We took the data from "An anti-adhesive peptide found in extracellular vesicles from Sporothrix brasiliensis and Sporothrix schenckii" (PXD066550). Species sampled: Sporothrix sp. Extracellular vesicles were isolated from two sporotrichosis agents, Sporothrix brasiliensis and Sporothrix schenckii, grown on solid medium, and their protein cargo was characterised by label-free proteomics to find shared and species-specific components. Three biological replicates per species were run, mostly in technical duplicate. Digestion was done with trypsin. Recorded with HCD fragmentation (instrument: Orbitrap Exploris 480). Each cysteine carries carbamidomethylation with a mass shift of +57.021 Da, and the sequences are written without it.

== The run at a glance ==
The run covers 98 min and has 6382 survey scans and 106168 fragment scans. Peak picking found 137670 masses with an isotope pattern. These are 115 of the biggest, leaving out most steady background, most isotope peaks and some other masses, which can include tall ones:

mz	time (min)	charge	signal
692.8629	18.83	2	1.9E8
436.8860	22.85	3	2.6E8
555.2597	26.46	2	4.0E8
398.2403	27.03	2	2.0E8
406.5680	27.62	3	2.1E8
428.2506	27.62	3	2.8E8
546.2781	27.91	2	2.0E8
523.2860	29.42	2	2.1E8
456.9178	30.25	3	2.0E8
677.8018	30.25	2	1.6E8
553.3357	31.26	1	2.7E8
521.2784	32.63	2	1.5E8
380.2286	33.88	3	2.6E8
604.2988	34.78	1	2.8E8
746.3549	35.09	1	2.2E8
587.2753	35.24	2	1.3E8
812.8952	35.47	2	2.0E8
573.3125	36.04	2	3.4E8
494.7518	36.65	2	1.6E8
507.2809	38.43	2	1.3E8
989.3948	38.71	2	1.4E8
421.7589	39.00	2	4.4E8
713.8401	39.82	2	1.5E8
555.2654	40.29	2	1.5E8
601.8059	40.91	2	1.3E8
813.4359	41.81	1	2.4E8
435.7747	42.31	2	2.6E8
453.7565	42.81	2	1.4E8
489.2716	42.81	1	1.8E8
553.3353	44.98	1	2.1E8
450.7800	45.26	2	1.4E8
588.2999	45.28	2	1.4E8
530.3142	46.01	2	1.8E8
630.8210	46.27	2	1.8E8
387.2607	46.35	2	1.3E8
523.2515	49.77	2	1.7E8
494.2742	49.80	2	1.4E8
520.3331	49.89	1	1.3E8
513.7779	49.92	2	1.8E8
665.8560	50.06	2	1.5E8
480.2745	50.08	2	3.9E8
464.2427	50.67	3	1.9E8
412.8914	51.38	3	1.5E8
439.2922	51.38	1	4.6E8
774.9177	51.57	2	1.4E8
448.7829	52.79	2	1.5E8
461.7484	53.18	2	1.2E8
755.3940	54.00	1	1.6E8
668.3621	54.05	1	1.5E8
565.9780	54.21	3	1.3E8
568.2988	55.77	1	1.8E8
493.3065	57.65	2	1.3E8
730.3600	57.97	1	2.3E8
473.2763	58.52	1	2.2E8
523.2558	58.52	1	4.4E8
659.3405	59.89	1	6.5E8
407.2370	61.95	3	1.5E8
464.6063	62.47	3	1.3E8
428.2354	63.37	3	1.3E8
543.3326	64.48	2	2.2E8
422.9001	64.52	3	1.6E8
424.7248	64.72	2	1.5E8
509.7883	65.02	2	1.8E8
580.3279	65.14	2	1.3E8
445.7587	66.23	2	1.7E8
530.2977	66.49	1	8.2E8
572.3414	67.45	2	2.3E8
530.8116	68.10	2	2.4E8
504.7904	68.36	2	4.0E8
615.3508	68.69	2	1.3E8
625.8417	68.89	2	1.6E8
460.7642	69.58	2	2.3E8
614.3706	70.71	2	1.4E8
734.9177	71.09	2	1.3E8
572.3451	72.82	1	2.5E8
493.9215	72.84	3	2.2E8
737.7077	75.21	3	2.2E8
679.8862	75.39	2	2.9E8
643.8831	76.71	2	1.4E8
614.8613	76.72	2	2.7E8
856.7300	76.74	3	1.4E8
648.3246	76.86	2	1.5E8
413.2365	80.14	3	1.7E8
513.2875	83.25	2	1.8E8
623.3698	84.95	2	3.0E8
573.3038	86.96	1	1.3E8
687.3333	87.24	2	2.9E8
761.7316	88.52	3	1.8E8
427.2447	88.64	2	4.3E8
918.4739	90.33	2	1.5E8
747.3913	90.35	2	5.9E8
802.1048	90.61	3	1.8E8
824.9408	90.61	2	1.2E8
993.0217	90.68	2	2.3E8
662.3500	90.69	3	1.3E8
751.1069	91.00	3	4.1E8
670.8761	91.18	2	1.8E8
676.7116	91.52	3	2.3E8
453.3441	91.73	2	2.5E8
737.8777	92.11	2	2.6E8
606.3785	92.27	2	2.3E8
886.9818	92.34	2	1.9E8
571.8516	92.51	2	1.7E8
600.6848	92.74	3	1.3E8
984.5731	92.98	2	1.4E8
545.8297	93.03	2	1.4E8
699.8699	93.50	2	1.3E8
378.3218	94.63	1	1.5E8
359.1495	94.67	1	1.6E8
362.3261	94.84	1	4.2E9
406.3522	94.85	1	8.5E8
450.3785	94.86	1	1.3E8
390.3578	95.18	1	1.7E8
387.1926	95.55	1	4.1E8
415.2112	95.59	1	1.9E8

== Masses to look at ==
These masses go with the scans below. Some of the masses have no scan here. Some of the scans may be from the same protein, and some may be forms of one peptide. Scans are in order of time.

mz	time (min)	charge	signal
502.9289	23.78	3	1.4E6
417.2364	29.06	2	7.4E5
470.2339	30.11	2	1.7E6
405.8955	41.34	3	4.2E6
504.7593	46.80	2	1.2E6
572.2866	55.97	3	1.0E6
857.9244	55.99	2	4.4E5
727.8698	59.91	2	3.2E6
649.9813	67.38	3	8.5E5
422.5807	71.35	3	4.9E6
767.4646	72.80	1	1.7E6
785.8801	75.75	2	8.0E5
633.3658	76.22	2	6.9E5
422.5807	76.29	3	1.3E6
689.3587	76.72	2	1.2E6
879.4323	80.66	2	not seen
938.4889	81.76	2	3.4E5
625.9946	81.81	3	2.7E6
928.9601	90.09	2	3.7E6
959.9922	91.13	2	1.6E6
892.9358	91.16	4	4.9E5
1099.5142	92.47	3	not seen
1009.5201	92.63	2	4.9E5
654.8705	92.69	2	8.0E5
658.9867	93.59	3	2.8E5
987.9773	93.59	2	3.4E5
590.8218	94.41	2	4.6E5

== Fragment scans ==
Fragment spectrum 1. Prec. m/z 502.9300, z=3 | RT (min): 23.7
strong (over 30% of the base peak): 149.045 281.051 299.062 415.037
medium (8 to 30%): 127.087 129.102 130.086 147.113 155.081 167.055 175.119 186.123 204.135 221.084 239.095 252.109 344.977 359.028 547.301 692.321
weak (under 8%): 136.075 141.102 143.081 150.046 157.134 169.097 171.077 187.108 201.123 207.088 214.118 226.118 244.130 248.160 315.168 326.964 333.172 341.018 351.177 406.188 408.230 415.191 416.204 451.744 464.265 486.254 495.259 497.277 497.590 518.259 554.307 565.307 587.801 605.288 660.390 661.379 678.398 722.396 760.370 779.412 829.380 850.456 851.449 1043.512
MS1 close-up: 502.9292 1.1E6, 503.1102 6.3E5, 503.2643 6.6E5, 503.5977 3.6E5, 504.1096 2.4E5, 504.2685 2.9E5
What each peak is:
mz,ion
129.102,y1-H2O
692.321,y7
252.109,b2
204.135,y2
147.113,y1
186.123,y2-H2O
130.086,y1-NH3
547.301,b5-H2O
829.380,y8
415.191,y8^2
678.398,b6
351.177,b3
660.390,b6-H2O
605.288,y6
565.307,b5
406.188,y8-H2O^2
464.265,b4
187.108,y2-NH3
315.168,y3-H2O
495.259,b9^2
587.801,b11^2
408.230,b7^2
451.744,b8^2
518.259,y5
1043.512,y10
486.254,b9-H2O^2
Sequence: HNVLTLHSSANEGK
Reliability: 0.99
Protein: Phosphoenolpyruvate carboxykinase (ATP) (PCK1, A0ABP0DHX3, Sporothrix epigloea)

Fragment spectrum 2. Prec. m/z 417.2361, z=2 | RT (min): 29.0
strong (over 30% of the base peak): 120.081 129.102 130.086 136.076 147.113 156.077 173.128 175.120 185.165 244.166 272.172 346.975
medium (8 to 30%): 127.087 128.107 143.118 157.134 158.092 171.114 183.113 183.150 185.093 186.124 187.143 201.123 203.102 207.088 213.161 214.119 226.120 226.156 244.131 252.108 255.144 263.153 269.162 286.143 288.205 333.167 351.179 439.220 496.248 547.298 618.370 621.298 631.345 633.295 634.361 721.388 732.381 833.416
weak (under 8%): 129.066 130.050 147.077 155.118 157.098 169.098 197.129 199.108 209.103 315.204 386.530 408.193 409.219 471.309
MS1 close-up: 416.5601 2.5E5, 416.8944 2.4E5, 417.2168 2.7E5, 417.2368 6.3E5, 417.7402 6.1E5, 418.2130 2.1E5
What each peak is: none
Sequence: no reliable match

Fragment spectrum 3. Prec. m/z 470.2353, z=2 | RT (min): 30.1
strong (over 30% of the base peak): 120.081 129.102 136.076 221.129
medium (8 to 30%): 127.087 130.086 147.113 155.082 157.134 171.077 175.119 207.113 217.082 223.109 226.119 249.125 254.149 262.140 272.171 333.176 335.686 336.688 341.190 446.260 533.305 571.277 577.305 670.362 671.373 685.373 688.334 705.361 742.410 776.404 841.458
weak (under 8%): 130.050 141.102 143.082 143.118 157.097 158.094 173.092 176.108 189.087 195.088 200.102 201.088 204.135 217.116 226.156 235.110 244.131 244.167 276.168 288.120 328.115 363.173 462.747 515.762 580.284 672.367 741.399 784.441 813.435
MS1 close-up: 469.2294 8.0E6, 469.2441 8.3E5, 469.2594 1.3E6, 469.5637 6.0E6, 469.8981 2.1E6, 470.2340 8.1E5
What each peak is:
mz,ion
136.076,imm. Y
129.102,y1-H2O
207.113,a2
147.113,y1
262.140,y2
130.086,y1-NH3
333.176,y3
577.305,y5
688.334,y6-NH3
776.404,y7
705.361,y6
446.260,y4
244.131,y2-H2O
235.110,b2
363.173,b3
Sequence: YAQMLADK
Reliability: 0.99
Protein: Phosphoenolpyruvate carboxykinase (ATP) (PCK1, A0ABP0DHX3, Sporothrix epigloea)

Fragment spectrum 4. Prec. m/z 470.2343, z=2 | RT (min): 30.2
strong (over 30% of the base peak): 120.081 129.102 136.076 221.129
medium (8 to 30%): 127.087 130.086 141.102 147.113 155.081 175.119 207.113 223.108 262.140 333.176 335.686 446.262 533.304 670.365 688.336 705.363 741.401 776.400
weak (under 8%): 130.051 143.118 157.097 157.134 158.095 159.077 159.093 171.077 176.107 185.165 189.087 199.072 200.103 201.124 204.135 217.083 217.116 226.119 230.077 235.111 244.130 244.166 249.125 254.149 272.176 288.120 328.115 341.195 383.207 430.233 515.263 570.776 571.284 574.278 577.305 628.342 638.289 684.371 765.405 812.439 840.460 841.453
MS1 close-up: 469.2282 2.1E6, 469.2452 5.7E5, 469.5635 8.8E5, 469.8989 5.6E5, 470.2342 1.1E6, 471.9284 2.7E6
Same precursor as scan 3 and at about the same time. The peaks in common include scan 3's b2, y1, y2, y3, y4, y5, y6 and y7.
What each peak is:
mz,ion
136.076,imm. Y
129.102,y1-H2O
207.113,a2
147.113,y1
130.086,y1-NH3
776.400,y7
262.140,y2
333.176,y3
705.363,y6
446.262,y4
688.336,y6-NH3
577.305,y5
244.130,y2-H2O
235.111,b2
Sequence: YAQMLADK
Reliability: 0.99
Protein: Phosphoenolpyruvate carboxykinase (ATP) (PCK1, A0ABP0DHX3, Sporothrix epigloea)

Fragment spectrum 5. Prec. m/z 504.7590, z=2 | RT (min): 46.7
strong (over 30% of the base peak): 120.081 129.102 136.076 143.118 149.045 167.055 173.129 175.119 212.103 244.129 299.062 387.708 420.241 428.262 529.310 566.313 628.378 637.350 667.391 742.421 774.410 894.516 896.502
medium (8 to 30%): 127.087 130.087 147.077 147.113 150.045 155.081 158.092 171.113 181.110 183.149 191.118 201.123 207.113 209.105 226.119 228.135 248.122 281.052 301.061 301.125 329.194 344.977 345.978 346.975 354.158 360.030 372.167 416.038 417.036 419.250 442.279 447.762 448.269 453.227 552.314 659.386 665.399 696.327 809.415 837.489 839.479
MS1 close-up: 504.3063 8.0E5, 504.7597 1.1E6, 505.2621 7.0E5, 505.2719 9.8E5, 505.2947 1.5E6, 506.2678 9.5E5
What each peak is:
mz,ion
637.350,y5
175.119,y1
120.081,imm. F
387.708,y6^2
136.076,imm. Y
566.313,y4
774.410,y6
207.113,a2
372.167,b3
354.158,b3-H2O
158.092,y1-NH3
453.227,y3
Sequence: AYHALFMR
Reliability: 0.98
Protein: Phosphoenolpyruvate carboxykinase (ATP) (PCK1, A0ABP0DHX3, Sporothrix epigloea)
Likely co-fragmented peptide: LGPNVSIGPR (2+), giving b2 171.113, y3 329.194, y4 442.279, y5 529.310, y6 628.378, y7 742.421, y8 839.479, y9 896.502

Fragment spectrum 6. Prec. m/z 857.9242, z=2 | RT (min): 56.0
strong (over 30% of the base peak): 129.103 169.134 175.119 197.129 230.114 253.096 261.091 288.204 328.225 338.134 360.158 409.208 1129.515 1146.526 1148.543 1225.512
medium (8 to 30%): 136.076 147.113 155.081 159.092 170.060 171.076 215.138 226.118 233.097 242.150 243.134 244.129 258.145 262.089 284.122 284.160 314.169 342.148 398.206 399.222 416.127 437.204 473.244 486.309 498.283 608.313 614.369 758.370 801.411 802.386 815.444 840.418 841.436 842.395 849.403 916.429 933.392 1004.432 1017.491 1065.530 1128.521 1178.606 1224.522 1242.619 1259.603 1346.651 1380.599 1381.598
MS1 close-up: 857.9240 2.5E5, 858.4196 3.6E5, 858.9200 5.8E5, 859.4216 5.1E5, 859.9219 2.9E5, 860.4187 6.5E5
What each peak is:
mz,ion
360.158,b3
261.091,b2
1129.515,y10
129.103,y1-H2O
1065.530,y10-CH4SO
136.076,imm. Y
1242.619,y11
233.097,a2
473.244,b4
147.113,y1
849.403,precursor-NH3^2
608.313,y5
1178.606,y11-CH4SO
342.148,b3-H2O
842.395,y7
Sequence: EMVILGTEYAGEM(+15.99)KK
Reliability: 0.90
Protein: Phosphoenolpyruvate carboxykinase (ATP) (PCK1, A0ABP0DHX3, Sporothrix epigloea)

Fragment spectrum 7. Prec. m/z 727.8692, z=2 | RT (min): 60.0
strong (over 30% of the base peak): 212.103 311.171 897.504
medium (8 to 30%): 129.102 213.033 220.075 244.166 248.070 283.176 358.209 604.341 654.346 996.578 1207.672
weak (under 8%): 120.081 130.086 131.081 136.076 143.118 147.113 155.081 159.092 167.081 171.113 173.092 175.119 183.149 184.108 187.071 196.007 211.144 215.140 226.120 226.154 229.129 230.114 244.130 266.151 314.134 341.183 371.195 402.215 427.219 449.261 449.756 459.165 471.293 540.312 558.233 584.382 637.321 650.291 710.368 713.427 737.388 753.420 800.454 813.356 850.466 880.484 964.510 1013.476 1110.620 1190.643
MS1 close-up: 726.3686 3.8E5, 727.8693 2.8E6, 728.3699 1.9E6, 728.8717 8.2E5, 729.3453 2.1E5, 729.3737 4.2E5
What each peak is:
mz,ion
897.504,y8
212.103,internal PN
311.171,internal PNV
1207.672,y11
248.070,b2
244.166,y2
654.346,internal PSELLN
358.209,y3
996.578,y9
220.075,a2
129.102,y1-H2O
604.341,y11^2
558.233,b5
1110.620,y10
427.219,internal PSEL
184.108,internal PN-CO
800.454,y7
147.113,y1
459.165,b4
314.134,internal PSE
584.382,y5
471.293,y4
449.261,y8^2
880.484,y8-NH3
226.154,y2-H2O
341.183,y3-NH3
130.086,y1-NH3
1190.643,y11-NH3
713.427,y6
Sequence: SCPNVPSELLNPK
Reliability: 0.99
Protein: a variant or close relative of Phosphoenolpyruvate carboxykinase (ATP) (PCK1, A0ABP0DHX3, Sporothrix epigloea)

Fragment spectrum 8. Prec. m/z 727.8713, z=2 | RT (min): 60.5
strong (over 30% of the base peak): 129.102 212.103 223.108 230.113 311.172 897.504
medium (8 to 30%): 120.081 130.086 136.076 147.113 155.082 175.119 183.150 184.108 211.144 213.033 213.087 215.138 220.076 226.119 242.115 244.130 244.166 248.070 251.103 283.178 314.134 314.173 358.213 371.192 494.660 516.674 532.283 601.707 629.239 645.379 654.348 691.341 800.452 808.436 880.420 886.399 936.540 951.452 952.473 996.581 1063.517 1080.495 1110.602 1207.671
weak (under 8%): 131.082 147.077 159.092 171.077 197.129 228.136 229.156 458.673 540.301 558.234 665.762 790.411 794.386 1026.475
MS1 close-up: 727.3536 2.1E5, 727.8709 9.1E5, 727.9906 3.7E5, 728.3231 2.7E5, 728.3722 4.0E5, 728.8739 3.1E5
The same precursor as scan 7. Recurring here: that scan's b5, y1, y2, y3, y7, y8, y9 and y11.
What each peak is:
mz,ion
897.504,y8
311.172,internal PNV
129.102,y1-H2O
1207.671,y11
248.070,b2
244.166,y2
147.113,y1
654.348,internal PSELLN
358.213,y3
996.581,y9
1080.495,b10-NH3
220.076,a2
130.086,y1-NH3
314.134,internal PSE
800.452,y7
558.234,b5
540.301,internal PSELL
Sequence: SCPNVPSELLNPK
Reliability: 0.99
Protein: a variant or close relative of Phosphoenolpyruvate carboxykinase (ATP) (PCK1, A0ABP0DHX3, Sporothrix epigloea)

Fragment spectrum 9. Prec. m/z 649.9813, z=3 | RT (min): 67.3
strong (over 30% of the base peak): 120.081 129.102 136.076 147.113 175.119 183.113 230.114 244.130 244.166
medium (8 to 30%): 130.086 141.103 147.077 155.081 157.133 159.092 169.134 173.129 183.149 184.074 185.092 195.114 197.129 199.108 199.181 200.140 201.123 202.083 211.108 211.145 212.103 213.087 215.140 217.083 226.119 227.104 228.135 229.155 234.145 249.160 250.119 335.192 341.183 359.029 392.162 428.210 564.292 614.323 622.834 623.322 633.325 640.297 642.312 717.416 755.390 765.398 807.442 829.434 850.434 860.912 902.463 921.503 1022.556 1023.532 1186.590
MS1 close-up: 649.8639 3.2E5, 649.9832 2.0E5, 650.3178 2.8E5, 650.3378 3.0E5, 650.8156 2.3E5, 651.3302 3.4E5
What each peak is:
mz,ion
136.076,imm. Y
120.081,imm. F
129.102,y1-H2O
147.113,y1
228.135,b2
642.312,y6
902.463,y8
211.108,b2-NH3
130.086,y1-NH3
234.145,y2
159.092,y3-H2O^2
755.390,y7
335.192,y3
200.140,a2
860.912,y15^2
1186.590,y10
Sequence: LNSAQTM(+15.99)FHFISGYTSK
Reliability: 0.99
Protein: a variant or close relative of Phosphoenolpyruvate carboxykinase (ATP) (PCK1, A0ABP0DHX3, Sporothrix epigloea)

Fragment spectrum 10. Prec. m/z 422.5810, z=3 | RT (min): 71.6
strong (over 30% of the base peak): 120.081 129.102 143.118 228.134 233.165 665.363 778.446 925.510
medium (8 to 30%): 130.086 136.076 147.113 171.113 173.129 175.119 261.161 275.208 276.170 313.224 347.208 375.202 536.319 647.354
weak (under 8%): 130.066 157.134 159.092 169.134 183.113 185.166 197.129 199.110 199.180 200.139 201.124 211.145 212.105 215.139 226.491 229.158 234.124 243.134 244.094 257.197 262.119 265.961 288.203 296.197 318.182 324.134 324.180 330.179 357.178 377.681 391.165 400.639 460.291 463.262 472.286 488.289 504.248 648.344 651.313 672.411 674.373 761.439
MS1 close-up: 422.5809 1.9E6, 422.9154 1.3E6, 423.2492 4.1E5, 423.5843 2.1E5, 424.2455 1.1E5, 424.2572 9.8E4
What each peak is:
mz,ion
120.081,imm. F
129.102,y1-H2O
665.363,y5
228.134,b3
778.446,y6
143.118,a2
925.510,y7
233.165,internal LF-CO
171.113,b2
147.113,y1
536.319,y4
275.208,y2
375.202,internal GGLF
130.086,y1-NH3
647.354,y5-H2O
261.161,internal LF
276.170,internal FK
460.291,a5
244.094,internal EN
234.124,internal NF-CO
357.178,internal LEN
463.262,y7^2
243.134,internal LE
200.139,a3
504.248,internal FLEN
488.289,b5
262.119,internal NF
215.139,internal LE-CO
257.197,y2-H2O
318.182,internal GLF
324.180,y5-H2O^2
Sequence: LGGLFLENFKK
Reliability: 0.99
Protein: Phosphoenolpyruvate carboxykinase (ATP) (PCK1, A0ABP0DHX3, Sporothrix epigloea)

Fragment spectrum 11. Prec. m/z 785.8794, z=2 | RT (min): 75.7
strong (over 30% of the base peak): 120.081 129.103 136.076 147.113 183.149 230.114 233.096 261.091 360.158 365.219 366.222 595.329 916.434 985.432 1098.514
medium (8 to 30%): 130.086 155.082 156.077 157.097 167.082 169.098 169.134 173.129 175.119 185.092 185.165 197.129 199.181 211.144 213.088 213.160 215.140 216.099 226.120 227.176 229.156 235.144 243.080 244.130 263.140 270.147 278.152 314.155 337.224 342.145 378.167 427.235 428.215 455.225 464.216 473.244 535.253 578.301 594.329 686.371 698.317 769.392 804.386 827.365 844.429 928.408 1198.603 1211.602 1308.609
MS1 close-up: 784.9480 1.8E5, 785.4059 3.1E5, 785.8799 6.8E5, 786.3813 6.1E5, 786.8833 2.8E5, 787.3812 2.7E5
Relative to scan 6, this peptide measures about 144.09 Da lighter. Shared peaks include scan 6's b2, b3, b4 and y1. Shifted by that mass: that scan's y5 to 464.216 (y4 here), y7 to 698.317 (y6 here), y10 to 985.432 (y9 here), y11 to 1098.514 (y10 here).
What each peak is:
mz,ion
261.091,b2
985.432,y9
360.158,b3
129.103,y1-H2O
136.076,imm. Y
1098.514,y10
233.096,a2
147.113,y1
342.145,b3-H2O
535.253,y5
278.152,y2
464.216,y4
185.165,internal VI-CO
1211.602,y11
698.317,y6
130.086,y1-NH3
928.408,y8
213.160,internal VI
473.244,b4
199.181,internal IL-CO
455.225,b4-H2O
827.365,y7
243.080,b2-H2O
227.176,internal IL
Sequence: EMVILGTEYAGEMK
Reliability: 0.99
Protein: Phosphoenolpyruvate carboxykinase (ATP) (PCK1, A0ABP0DHX3, Sporothrix epigloea)

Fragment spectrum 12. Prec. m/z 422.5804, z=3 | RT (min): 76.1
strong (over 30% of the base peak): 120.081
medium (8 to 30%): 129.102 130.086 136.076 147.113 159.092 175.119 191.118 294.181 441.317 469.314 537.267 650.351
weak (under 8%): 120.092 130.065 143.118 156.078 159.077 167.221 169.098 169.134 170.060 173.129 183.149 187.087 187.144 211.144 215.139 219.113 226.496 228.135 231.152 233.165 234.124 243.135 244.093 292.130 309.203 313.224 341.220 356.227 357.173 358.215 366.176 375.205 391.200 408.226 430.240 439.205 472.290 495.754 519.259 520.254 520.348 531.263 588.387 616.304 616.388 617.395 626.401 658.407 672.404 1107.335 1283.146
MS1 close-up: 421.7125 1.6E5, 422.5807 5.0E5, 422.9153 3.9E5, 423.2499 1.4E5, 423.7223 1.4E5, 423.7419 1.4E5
What each peak is:
mz,ion
120.081,imm. F
129.102,y1-H2O
469.314,b5
537.267,y4
147.113,y1
650.351,y5
294.181,y2
441.317,a5
130.086,y1-NH3
519.259,y4-H2O
616.388,b6
588.387,a6
408.226,y3
228.135,internal LGG
244.093,internal EN
215.139,internal LE-CO
341.220,internal LGGL
356.227,b4
375.205,internal GGLF
391.200,y3-NH3
243.135,internal LE
Sequence: KLGGLFLENFK
Reliability: 0.99
Protein: Phosphoenolpyruvate carboxykinase (ATP) (PCK1, A0ABP0DHX3, Sporothrix epigloea)

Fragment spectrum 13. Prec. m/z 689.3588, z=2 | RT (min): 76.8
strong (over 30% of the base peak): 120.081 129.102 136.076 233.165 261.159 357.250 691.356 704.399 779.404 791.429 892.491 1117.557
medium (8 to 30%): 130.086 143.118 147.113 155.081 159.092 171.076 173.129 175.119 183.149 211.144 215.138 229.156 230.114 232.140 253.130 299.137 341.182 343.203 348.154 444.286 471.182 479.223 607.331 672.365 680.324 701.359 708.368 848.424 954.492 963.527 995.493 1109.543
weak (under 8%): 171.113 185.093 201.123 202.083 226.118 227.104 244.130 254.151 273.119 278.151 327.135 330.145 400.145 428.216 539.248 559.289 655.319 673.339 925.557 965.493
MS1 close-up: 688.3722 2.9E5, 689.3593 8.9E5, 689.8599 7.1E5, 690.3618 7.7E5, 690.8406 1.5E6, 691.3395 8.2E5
What each peak is:
mz,ion
120.081,imm. F
233.165,a2
136.076,imm. Y
791.429,y7
129.102,y1-H2O
1117.557,y9
261.159,b2
357.250,y3
704.399,y6
147.113,y1
444.286,y4
954.492,y8
130.086,y1-NH3
348.154,internal YSP
559.289,y9^2
330.145,internal YSP-H2O
Sequence: FIYYSPYSPLK
Reliability: 0.99
Protein: Uncharacterized protein (SEUCBS140593_008089, A0ABP0CJZ5, Sporothrix eucalyptigena)

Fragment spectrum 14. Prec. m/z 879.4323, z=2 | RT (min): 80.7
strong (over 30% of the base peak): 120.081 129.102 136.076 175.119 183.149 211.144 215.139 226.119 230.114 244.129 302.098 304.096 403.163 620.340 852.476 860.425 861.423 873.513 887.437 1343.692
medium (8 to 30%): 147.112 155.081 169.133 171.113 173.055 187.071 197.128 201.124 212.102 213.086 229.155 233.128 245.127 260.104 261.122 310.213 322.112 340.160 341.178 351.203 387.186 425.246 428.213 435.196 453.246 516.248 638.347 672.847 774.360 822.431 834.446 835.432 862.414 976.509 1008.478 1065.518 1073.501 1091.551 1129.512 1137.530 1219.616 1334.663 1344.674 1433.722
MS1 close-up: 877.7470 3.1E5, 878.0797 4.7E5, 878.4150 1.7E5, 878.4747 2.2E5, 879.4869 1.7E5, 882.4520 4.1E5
What each peak is:
mz,ion
403.163,b3
129.102,y1-H2O
304.096,b2
136.076,imm. Y
1065.518,y10-CH4SO
1129.512,y10
173.055,b1
147.112,y1
516.248,b4
Sequence: (+43.01)-EMVILGTEYAGEM(+15.99)KK
Reliability: 0.35
Protein: Phosphoenolpyruvate carboxykinase (ATP) (PCK1, A0ABP0DHX3, Sporothrix epigloea), if the peptide is right

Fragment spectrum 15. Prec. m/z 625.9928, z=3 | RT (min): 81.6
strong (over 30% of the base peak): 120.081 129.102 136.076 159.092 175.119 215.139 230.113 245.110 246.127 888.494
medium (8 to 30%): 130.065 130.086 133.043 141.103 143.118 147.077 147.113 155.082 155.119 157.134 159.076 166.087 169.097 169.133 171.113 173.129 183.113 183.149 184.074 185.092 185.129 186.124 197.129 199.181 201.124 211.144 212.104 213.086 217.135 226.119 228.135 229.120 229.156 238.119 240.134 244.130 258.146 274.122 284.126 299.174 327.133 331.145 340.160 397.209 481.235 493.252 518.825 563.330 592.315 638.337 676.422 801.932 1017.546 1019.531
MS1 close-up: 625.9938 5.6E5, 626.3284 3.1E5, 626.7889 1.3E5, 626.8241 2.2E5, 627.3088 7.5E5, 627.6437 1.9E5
What each peak is:
mz,ion
246.127,a2
120.081,imm. F
888.494,y8
175.119,y1
240.134,internal GLS-H2O
676.422,y6
801.932,y15^2
563.330,y5
274.122,b2
1017.546,y9
133.043,a1
331.145,b3
258.146,internal GLS
Sequence: CIGLSAEKEPDIFGAIR
Reliability: 0.90
Protein: Phosphoenolpyruvate carboxykinase (ATP) (PCK1, A0ABP0DHX3, Sporothrix epigloea)

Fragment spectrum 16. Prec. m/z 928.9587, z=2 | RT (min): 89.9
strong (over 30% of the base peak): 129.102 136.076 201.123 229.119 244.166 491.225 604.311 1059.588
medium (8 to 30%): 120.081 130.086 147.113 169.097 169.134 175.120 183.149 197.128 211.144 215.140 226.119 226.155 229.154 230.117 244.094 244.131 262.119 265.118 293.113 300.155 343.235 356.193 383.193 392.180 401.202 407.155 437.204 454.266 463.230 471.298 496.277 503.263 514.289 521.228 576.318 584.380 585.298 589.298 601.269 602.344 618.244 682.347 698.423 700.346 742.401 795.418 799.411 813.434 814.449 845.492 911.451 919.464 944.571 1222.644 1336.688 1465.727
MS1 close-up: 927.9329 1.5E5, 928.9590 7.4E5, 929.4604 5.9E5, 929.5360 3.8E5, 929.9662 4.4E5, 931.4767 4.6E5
What each peak is:
mz,ion
244.166,y2
136.076,imm. Y
229.119,b2
201.123,a2
129.102,y1-H2O
1059.588,y9
845.492,y7
120.081,imm. F
293.113,internal EY
147.113,y1
265.118,internal EY-CO
407.155,internal YEN
343.235,y3
1222.644,y10
1336.688,y11
392.180,b3
698.423,y6
944.571,y8
226.155,y2-H2O
197.128,internal VP
169.134,internal VP-CO
503.263,internal FNLQ
1465.727,y12
584.380,y5
471.298,y4
618.244,b5-NH3
130.086,y1-NH3
244.094,internal EN
454.266,y4-NH3
521.228,b4
356.193,internal NLQ
262.119,internal FN
Sequence: VEYENYDVFNLQVPK
Reliability: 0.99
Protein: Phosphoenolpyruvate carboxykinase (ATP) (PCK1, A0ABP0DHX3, Sporothrix epigloea)

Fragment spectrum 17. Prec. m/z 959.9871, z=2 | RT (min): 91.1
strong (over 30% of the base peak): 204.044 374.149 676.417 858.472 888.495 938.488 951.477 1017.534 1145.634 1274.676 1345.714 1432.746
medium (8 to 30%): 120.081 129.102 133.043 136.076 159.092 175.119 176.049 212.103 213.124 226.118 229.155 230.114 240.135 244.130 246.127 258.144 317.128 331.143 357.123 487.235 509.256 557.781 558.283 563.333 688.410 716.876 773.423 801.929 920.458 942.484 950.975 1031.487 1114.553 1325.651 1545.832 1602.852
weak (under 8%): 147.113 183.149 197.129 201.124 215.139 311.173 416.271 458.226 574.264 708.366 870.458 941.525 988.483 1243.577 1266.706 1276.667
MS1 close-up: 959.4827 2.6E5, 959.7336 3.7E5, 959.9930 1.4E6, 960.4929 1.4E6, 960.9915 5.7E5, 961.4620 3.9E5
Compared with scan 15, this peptide measures about 43.00 Da heavier. The peaks in common include scan 15's y1, y5, y6, y8, y9 and y15^2. Shifted by that mass: that scan's b2 to 317.128, b3 to 374.149.
What each peak is:
mz,ion
374.149,b3
888.495,y8
204.044,b1
1432.746,y13
1017.534,y9
1145.634,y10
676.417,y6
1345.714,y12
1274.676,y11
951.477,precursor-NH3^2
858.472,y16^2
1602.852,y15
317.128,b2
175.119,y1
801.929,y15^2
487.235,b4
120.081,imm. F
176.049,a1
1031.487,b9
716.876,y13^2
563.333,y5
1545.832,y14
240.135,internal EK-H2O
258.144,internal EK
773.423,y14^2
133.043,imm. C(cam)
201.124,internal LS
574.264,b5
458.226,internal AEKE
708.366,y13-NH3^2
Sequence: (+43.01)-CIGLSAEKEPDIFGAIR
Reliability: 0.90
Protein: Phosphoenolpyruvate carboxykinase (ATP) (PCK1, A0ABP0DHX3, Sporothrix epigloea)

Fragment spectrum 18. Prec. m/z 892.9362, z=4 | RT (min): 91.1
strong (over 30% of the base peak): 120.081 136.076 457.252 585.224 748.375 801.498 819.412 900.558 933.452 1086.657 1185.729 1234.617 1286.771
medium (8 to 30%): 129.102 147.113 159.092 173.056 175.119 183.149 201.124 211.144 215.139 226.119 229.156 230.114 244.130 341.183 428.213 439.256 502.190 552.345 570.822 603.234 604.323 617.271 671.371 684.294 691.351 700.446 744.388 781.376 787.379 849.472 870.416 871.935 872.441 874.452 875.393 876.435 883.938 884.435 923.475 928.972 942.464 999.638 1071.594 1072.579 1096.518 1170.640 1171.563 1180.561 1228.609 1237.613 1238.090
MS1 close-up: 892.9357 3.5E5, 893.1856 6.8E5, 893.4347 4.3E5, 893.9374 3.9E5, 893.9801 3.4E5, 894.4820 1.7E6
What each peak is:
mz,ion
136.076,imm. Y
748.375,y7
120.081,imm. F
457.252,y4
819.412,y8
933.452,y9
1171.563,b19-H2O^2
175.119,y1
942.464,b15^2
1096.518,y10
691.351,y6
604.323,y5
671.371,b5
1180.561,b19^2
787.379,b19^3
Sequence: (+43.01)-NMLIRPPPEELEHFHPDYTIYNAGSFPANR
Reliability: 0.35
Protein: Phosphoenolpyruvate carboxykinase (ATP) (PCK1, A0ABP0DHX3, Sporothrix epigloea), if the peptide is right

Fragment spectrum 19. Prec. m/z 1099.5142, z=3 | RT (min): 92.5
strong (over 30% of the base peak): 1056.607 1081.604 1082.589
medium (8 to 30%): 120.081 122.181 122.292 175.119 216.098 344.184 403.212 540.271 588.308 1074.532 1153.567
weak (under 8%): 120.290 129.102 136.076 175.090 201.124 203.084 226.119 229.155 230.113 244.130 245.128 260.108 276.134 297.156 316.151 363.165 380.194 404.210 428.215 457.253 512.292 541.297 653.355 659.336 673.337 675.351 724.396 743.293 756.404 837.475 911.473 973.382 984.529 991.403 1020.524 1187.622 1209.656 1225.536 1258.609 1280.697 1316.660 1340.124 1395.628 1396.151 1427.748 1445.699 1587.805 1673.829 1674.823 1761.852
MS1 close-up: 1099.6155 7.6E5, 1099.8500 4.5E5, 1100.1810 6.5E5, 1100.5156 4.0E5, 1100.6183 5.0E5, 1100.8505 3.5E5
What each peak is:
mz,ion
1081.604,y9
175.119,y1
403.212,y3
1153.567,y20^2
120.081,imm. F
540.271,y4
1209.656,y10
724.396,y6
1674.823,y14
1280.697,y11
653.355,y5
230.113,internal AGT
203.084,b2
175.090,a2
1427.748,y12
991.403,b10
297.156,internal PQA
1761.852,y15
1587.805,y13
973.382,b10-H2O
541.297,y9^2
743.293,b8-H2O
984.529,y8
260.108,b3
837.475,y7
Sequence: MAGTEDGVTEPQATFSSCFAQPFLALHPMR
Reliability: 0.99
Protein: Phosphoenolpyruvate carboxykinase (ATP) (PCK1, A0ABP0DHX3, Sporothrix epigloea)

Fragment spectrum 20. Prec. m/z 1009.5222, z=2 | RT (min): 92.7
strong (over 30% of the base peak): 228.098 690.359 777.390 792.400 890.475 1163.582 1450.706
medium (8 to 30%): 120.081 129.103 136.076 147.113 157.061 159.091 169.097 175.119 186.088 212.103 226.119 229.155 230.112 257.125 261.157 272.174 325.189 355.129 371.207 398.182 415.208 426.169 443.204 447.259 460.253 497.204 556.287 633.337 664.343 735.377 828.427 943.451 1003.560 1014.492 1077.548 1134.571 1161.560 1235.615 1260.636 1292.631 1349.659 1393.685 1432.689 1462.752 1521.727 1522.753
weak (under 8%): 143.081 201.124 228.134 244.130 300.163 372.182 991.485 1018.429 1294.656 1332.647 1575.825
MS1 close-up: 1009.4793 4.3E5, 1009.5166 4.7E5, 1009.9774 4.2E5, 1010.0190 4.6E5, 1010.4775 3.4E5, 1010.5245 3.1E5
What each peak is:
mz,ion
792.400,y9
257.125,b3
159.091,imm. W
1349.659,y14
120.081,imm. F
1134.571,y12
1462.752,y15
129.103,y1-H2O
664.343,y7
186.088,b2
460.253,y5
261.157,y3
556.287,b5
1235.615,y13
443.204,b4
415.208,a4
1077.548,y11
371.207,y4-H2O
147.113,y1
735.377,y8
244.130,y3-NH3
228.134,internal VGA
1575.825,y16
Sequence: ANAWLLNTGWVGAGFAQGGK
Reliability: 0.99
Protein: Phosphoenolpyruvate carboxykinase (ATP) (PCK1, A0ABP0DHX3, Sporothrix epigloea)

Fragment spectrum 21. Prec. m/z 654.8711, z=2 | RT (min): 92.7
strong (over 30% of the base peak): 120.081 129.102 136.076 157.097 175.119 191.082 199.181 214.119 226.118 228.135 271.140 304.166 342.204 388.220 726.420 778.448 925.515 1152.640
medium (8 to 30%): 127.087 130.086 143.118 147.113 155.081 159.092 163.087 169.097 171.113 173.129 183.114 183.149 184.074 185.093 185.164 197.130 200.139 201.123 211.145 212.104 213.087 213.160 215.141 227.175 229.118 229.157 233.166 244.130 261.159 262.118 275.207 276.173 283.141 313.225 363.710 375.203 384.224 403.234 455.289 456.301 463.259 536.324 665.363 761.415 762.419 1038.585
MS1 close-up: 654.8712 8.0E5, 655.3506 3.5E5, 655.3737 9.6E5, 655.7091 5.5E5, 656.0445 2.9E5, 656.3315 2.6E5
Against scan 10, the neutral mass is about 43.01 Da heavier. Shared peaks include that scan's y1, y2, y4, y5, y6, y7 and y7^2. Shifted by that mass: scan 10's b2 to 214.119, b3 to 271.140.
What each peak is:
mz,ion
129.102,a1
120.081,imm. F
271.140,b3
925.515,y7
228.135,internal GGL
778.448,y6
1152.640,y10
157.097,b1
214.119,b2
147.113,y1
665.363,y5
536.324,y4
384.224,b4
130.086,y1-NH3
375.203,internal GGLF
761.415,y6-NH3
275.207,y2
463.259,y7^2
Sequence: (+43.01)-LGGLFLENFKK
Reliability: 0.90
Protein: Phosphoenolpyruvate carboxykinase (ATP) (PCK1, A0ABP0DHX3, Sporothrix epigloea)

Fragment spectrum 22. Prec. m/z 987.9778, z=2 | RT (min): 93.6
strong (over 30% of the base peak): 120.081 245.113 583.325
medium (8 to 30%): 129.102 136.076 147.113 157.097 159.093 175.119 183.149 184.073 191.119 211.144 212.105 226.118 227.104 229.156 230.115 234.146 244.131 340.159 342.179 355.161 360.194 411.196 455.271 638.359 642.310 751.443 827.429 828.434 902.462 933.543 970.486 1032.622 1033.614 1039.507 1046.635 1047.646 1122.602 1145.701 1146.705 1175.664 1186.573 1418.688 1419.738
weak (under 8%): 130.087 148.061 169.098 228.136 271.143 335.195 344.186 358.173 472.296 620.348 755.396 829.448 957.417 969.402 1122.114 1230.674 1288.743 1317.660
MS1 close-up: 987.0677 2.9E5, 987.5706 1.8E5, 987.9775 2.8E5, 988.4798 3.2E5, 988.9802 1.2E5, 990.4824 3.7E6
Against scan 9, this peptide measures about 27.02 Da heavier. Shared peaks include scan 9's y1, y2, y3, y6, y7, y8 and y10.
What each peak is:
mz,ion
120.081,imm. F
129.102,a1
136.076,imm. Y
902.462,y8
147.113,y1
642.310,y6
1039.507,y9
1186.573,y10
1418.688,y12
157.097,b1
340.159,b3-H2O
411.196,b4-H2O
234.146,y2
130.087,y1-NH3
358.173,b3
335.195,y3
755.396,y7
271.143,b2
Sequence: (+43.01)-LNSAQTMFHFISGYTSK
Reliability: 0.90
Protein: a variant or close relative of Phosphoenolpyruvate carboxykinase (ATP) (PCK1, A0ABP0DHX3, Sporothrix epigloea)

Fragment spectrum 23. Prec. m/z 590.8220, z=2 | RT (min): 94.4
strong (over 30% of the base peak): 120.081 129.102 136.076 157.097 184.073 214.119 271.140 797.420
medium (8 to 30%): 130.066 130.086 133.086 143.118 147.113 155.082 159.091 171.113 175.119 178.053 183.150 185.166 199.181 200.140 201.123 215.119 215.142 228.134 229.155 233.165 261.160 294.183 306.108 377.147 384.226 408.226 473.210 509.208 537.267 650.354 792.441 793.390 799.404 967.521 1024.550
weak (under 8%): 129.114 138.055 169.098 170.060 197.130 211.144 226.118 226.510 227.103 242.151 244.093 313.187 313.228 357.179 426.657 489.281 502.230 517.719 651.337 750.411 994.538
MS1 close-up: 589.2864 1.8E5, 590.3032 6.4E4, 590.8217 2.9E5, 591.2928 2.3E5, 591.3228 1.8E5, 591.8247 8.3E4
Compared with scan 21, the neutral mass is about 128.10 Da lighter. Recurring here: that scan's b1, b2, b3, b4 and y1. Moved by the same mass: scan 21's y4 to 408.226 (y3 here), y5 to 537.267 (y4 here), y6 to 650.354 (y5 here), y7 to 797.420 (y6 here), y10 to 1024.550 (y9 here).
What each peak is:
mz,ion
129.102,a1
120.081,imm. F
271.140,b3
214.119,b2
797.420,y6
157.097,b1
228.134,internal GGL
1024.550,y9
537.267,y4
650.354,y5
147.113,y1
143.118,internal GL-CO
171.113,internal GL
233.165,internal LF-CO
384.226,b4
408.226,y3
130.086,y1-NH3
967.521,y8
294.183,y2
261.160,internal LF
357.179,internal LEN
244.093,internal EN
Sequence: (+43.01)-LGGLFLENFK
Reliability: 0.90
Protein: Phosphoenolpyruvate carboxykinase (ATP) (PCK1, A0ABP0DHX3, Sporothrix epigloea)

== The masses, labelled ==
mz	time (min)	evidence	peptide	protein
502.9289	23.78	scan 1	HNVLTLHSSANEGK	PCK1
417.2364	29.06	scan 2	unassigned	-
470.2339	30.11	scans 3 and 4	YAQMLADK	PCK1
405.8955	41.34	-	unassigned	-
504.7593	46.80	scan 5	AYHALFMR	PCK1
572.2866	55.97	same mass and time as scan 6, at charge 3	EMVILGTEYAGEM(+15.99)KK	PCK1
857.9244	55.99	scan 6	EMVILGTEYAGEM(+15.99)KK	PCK1
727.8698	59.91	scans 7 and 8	SCPNVPSELLNPK	a variant or close relative of PCK1
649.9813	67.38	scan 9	LNSAQTM(+15.99)FHFISGYTSK	a variant or close relative of PCK1
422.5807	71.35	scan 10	LGGLFLENFKK	PCK1
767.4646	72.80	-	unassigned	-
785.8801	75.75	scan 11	EMVILGTEYAGEMK	PCK1
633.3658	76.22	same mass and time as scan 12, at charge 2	KLGGLFLENFK	PCK1
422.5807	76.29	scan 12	KLGGLFLENFK	PCK1
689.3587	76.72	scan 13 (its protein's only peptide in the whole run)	FIYYSPYSPLK	Uncharacterized protein (A0ABP0CJZ5) (rests on one peptide)
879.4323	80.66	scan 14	(+43.01)-EMVILGTEYAGEM(+15.99)KK (only a guess)	PCK1, if the peptide is right
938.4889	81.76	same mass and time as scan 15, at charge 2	CIGLSAEKEPDIFGAIR	PCK1
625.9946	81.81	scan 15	CIGLSAEKEPDIFGAIR	PCK1
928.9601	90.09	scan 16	VEYENYDVFNLQVPK	PCK1
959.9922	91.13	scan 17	(+43.01)-CIGLSAEKEPDIFGAIR	PCK1
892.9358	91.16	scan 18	(+43.01)-NMLIRPPPEELEHFHPDYTIYNAGSFPANR (only a guess)	PCK1, if the peptide is right
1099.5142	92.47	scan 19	MAGTEDGVTEPQATFSSCFAQPFLALHPMR	PCK1
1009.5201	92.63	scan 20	ANAWLLNTGWVGAGFAQGGK	PCK1
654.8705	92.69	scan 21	(+43.01)-LGGLFLENFKK	PCK1
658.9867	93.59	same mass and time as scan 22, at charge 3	(+43.01)-LNSAQTMFHFISGYTSK	a variant or close relative of PCK1
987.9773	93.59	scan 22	(+43.01)-LNSAQTMFHFISGYTSK	a variant or close relative of PCK1
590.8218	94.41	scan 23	(+43.01)-LGGLFLENFK	PCK1

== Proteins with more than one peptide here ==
- Scans 1, 3, 4, 5, 6, 7, 8, 9, 10, 11, 12, 15, 16, 17, 19, 20, 21, 22 and 23: 14 peptides of Phosphoenolpyruvate carboxykinase (ATP) (PCK1, A0ABP0DHX3, Sporothrix epigloea) or of its close relatives. Scans 14 and 18 may belong here too.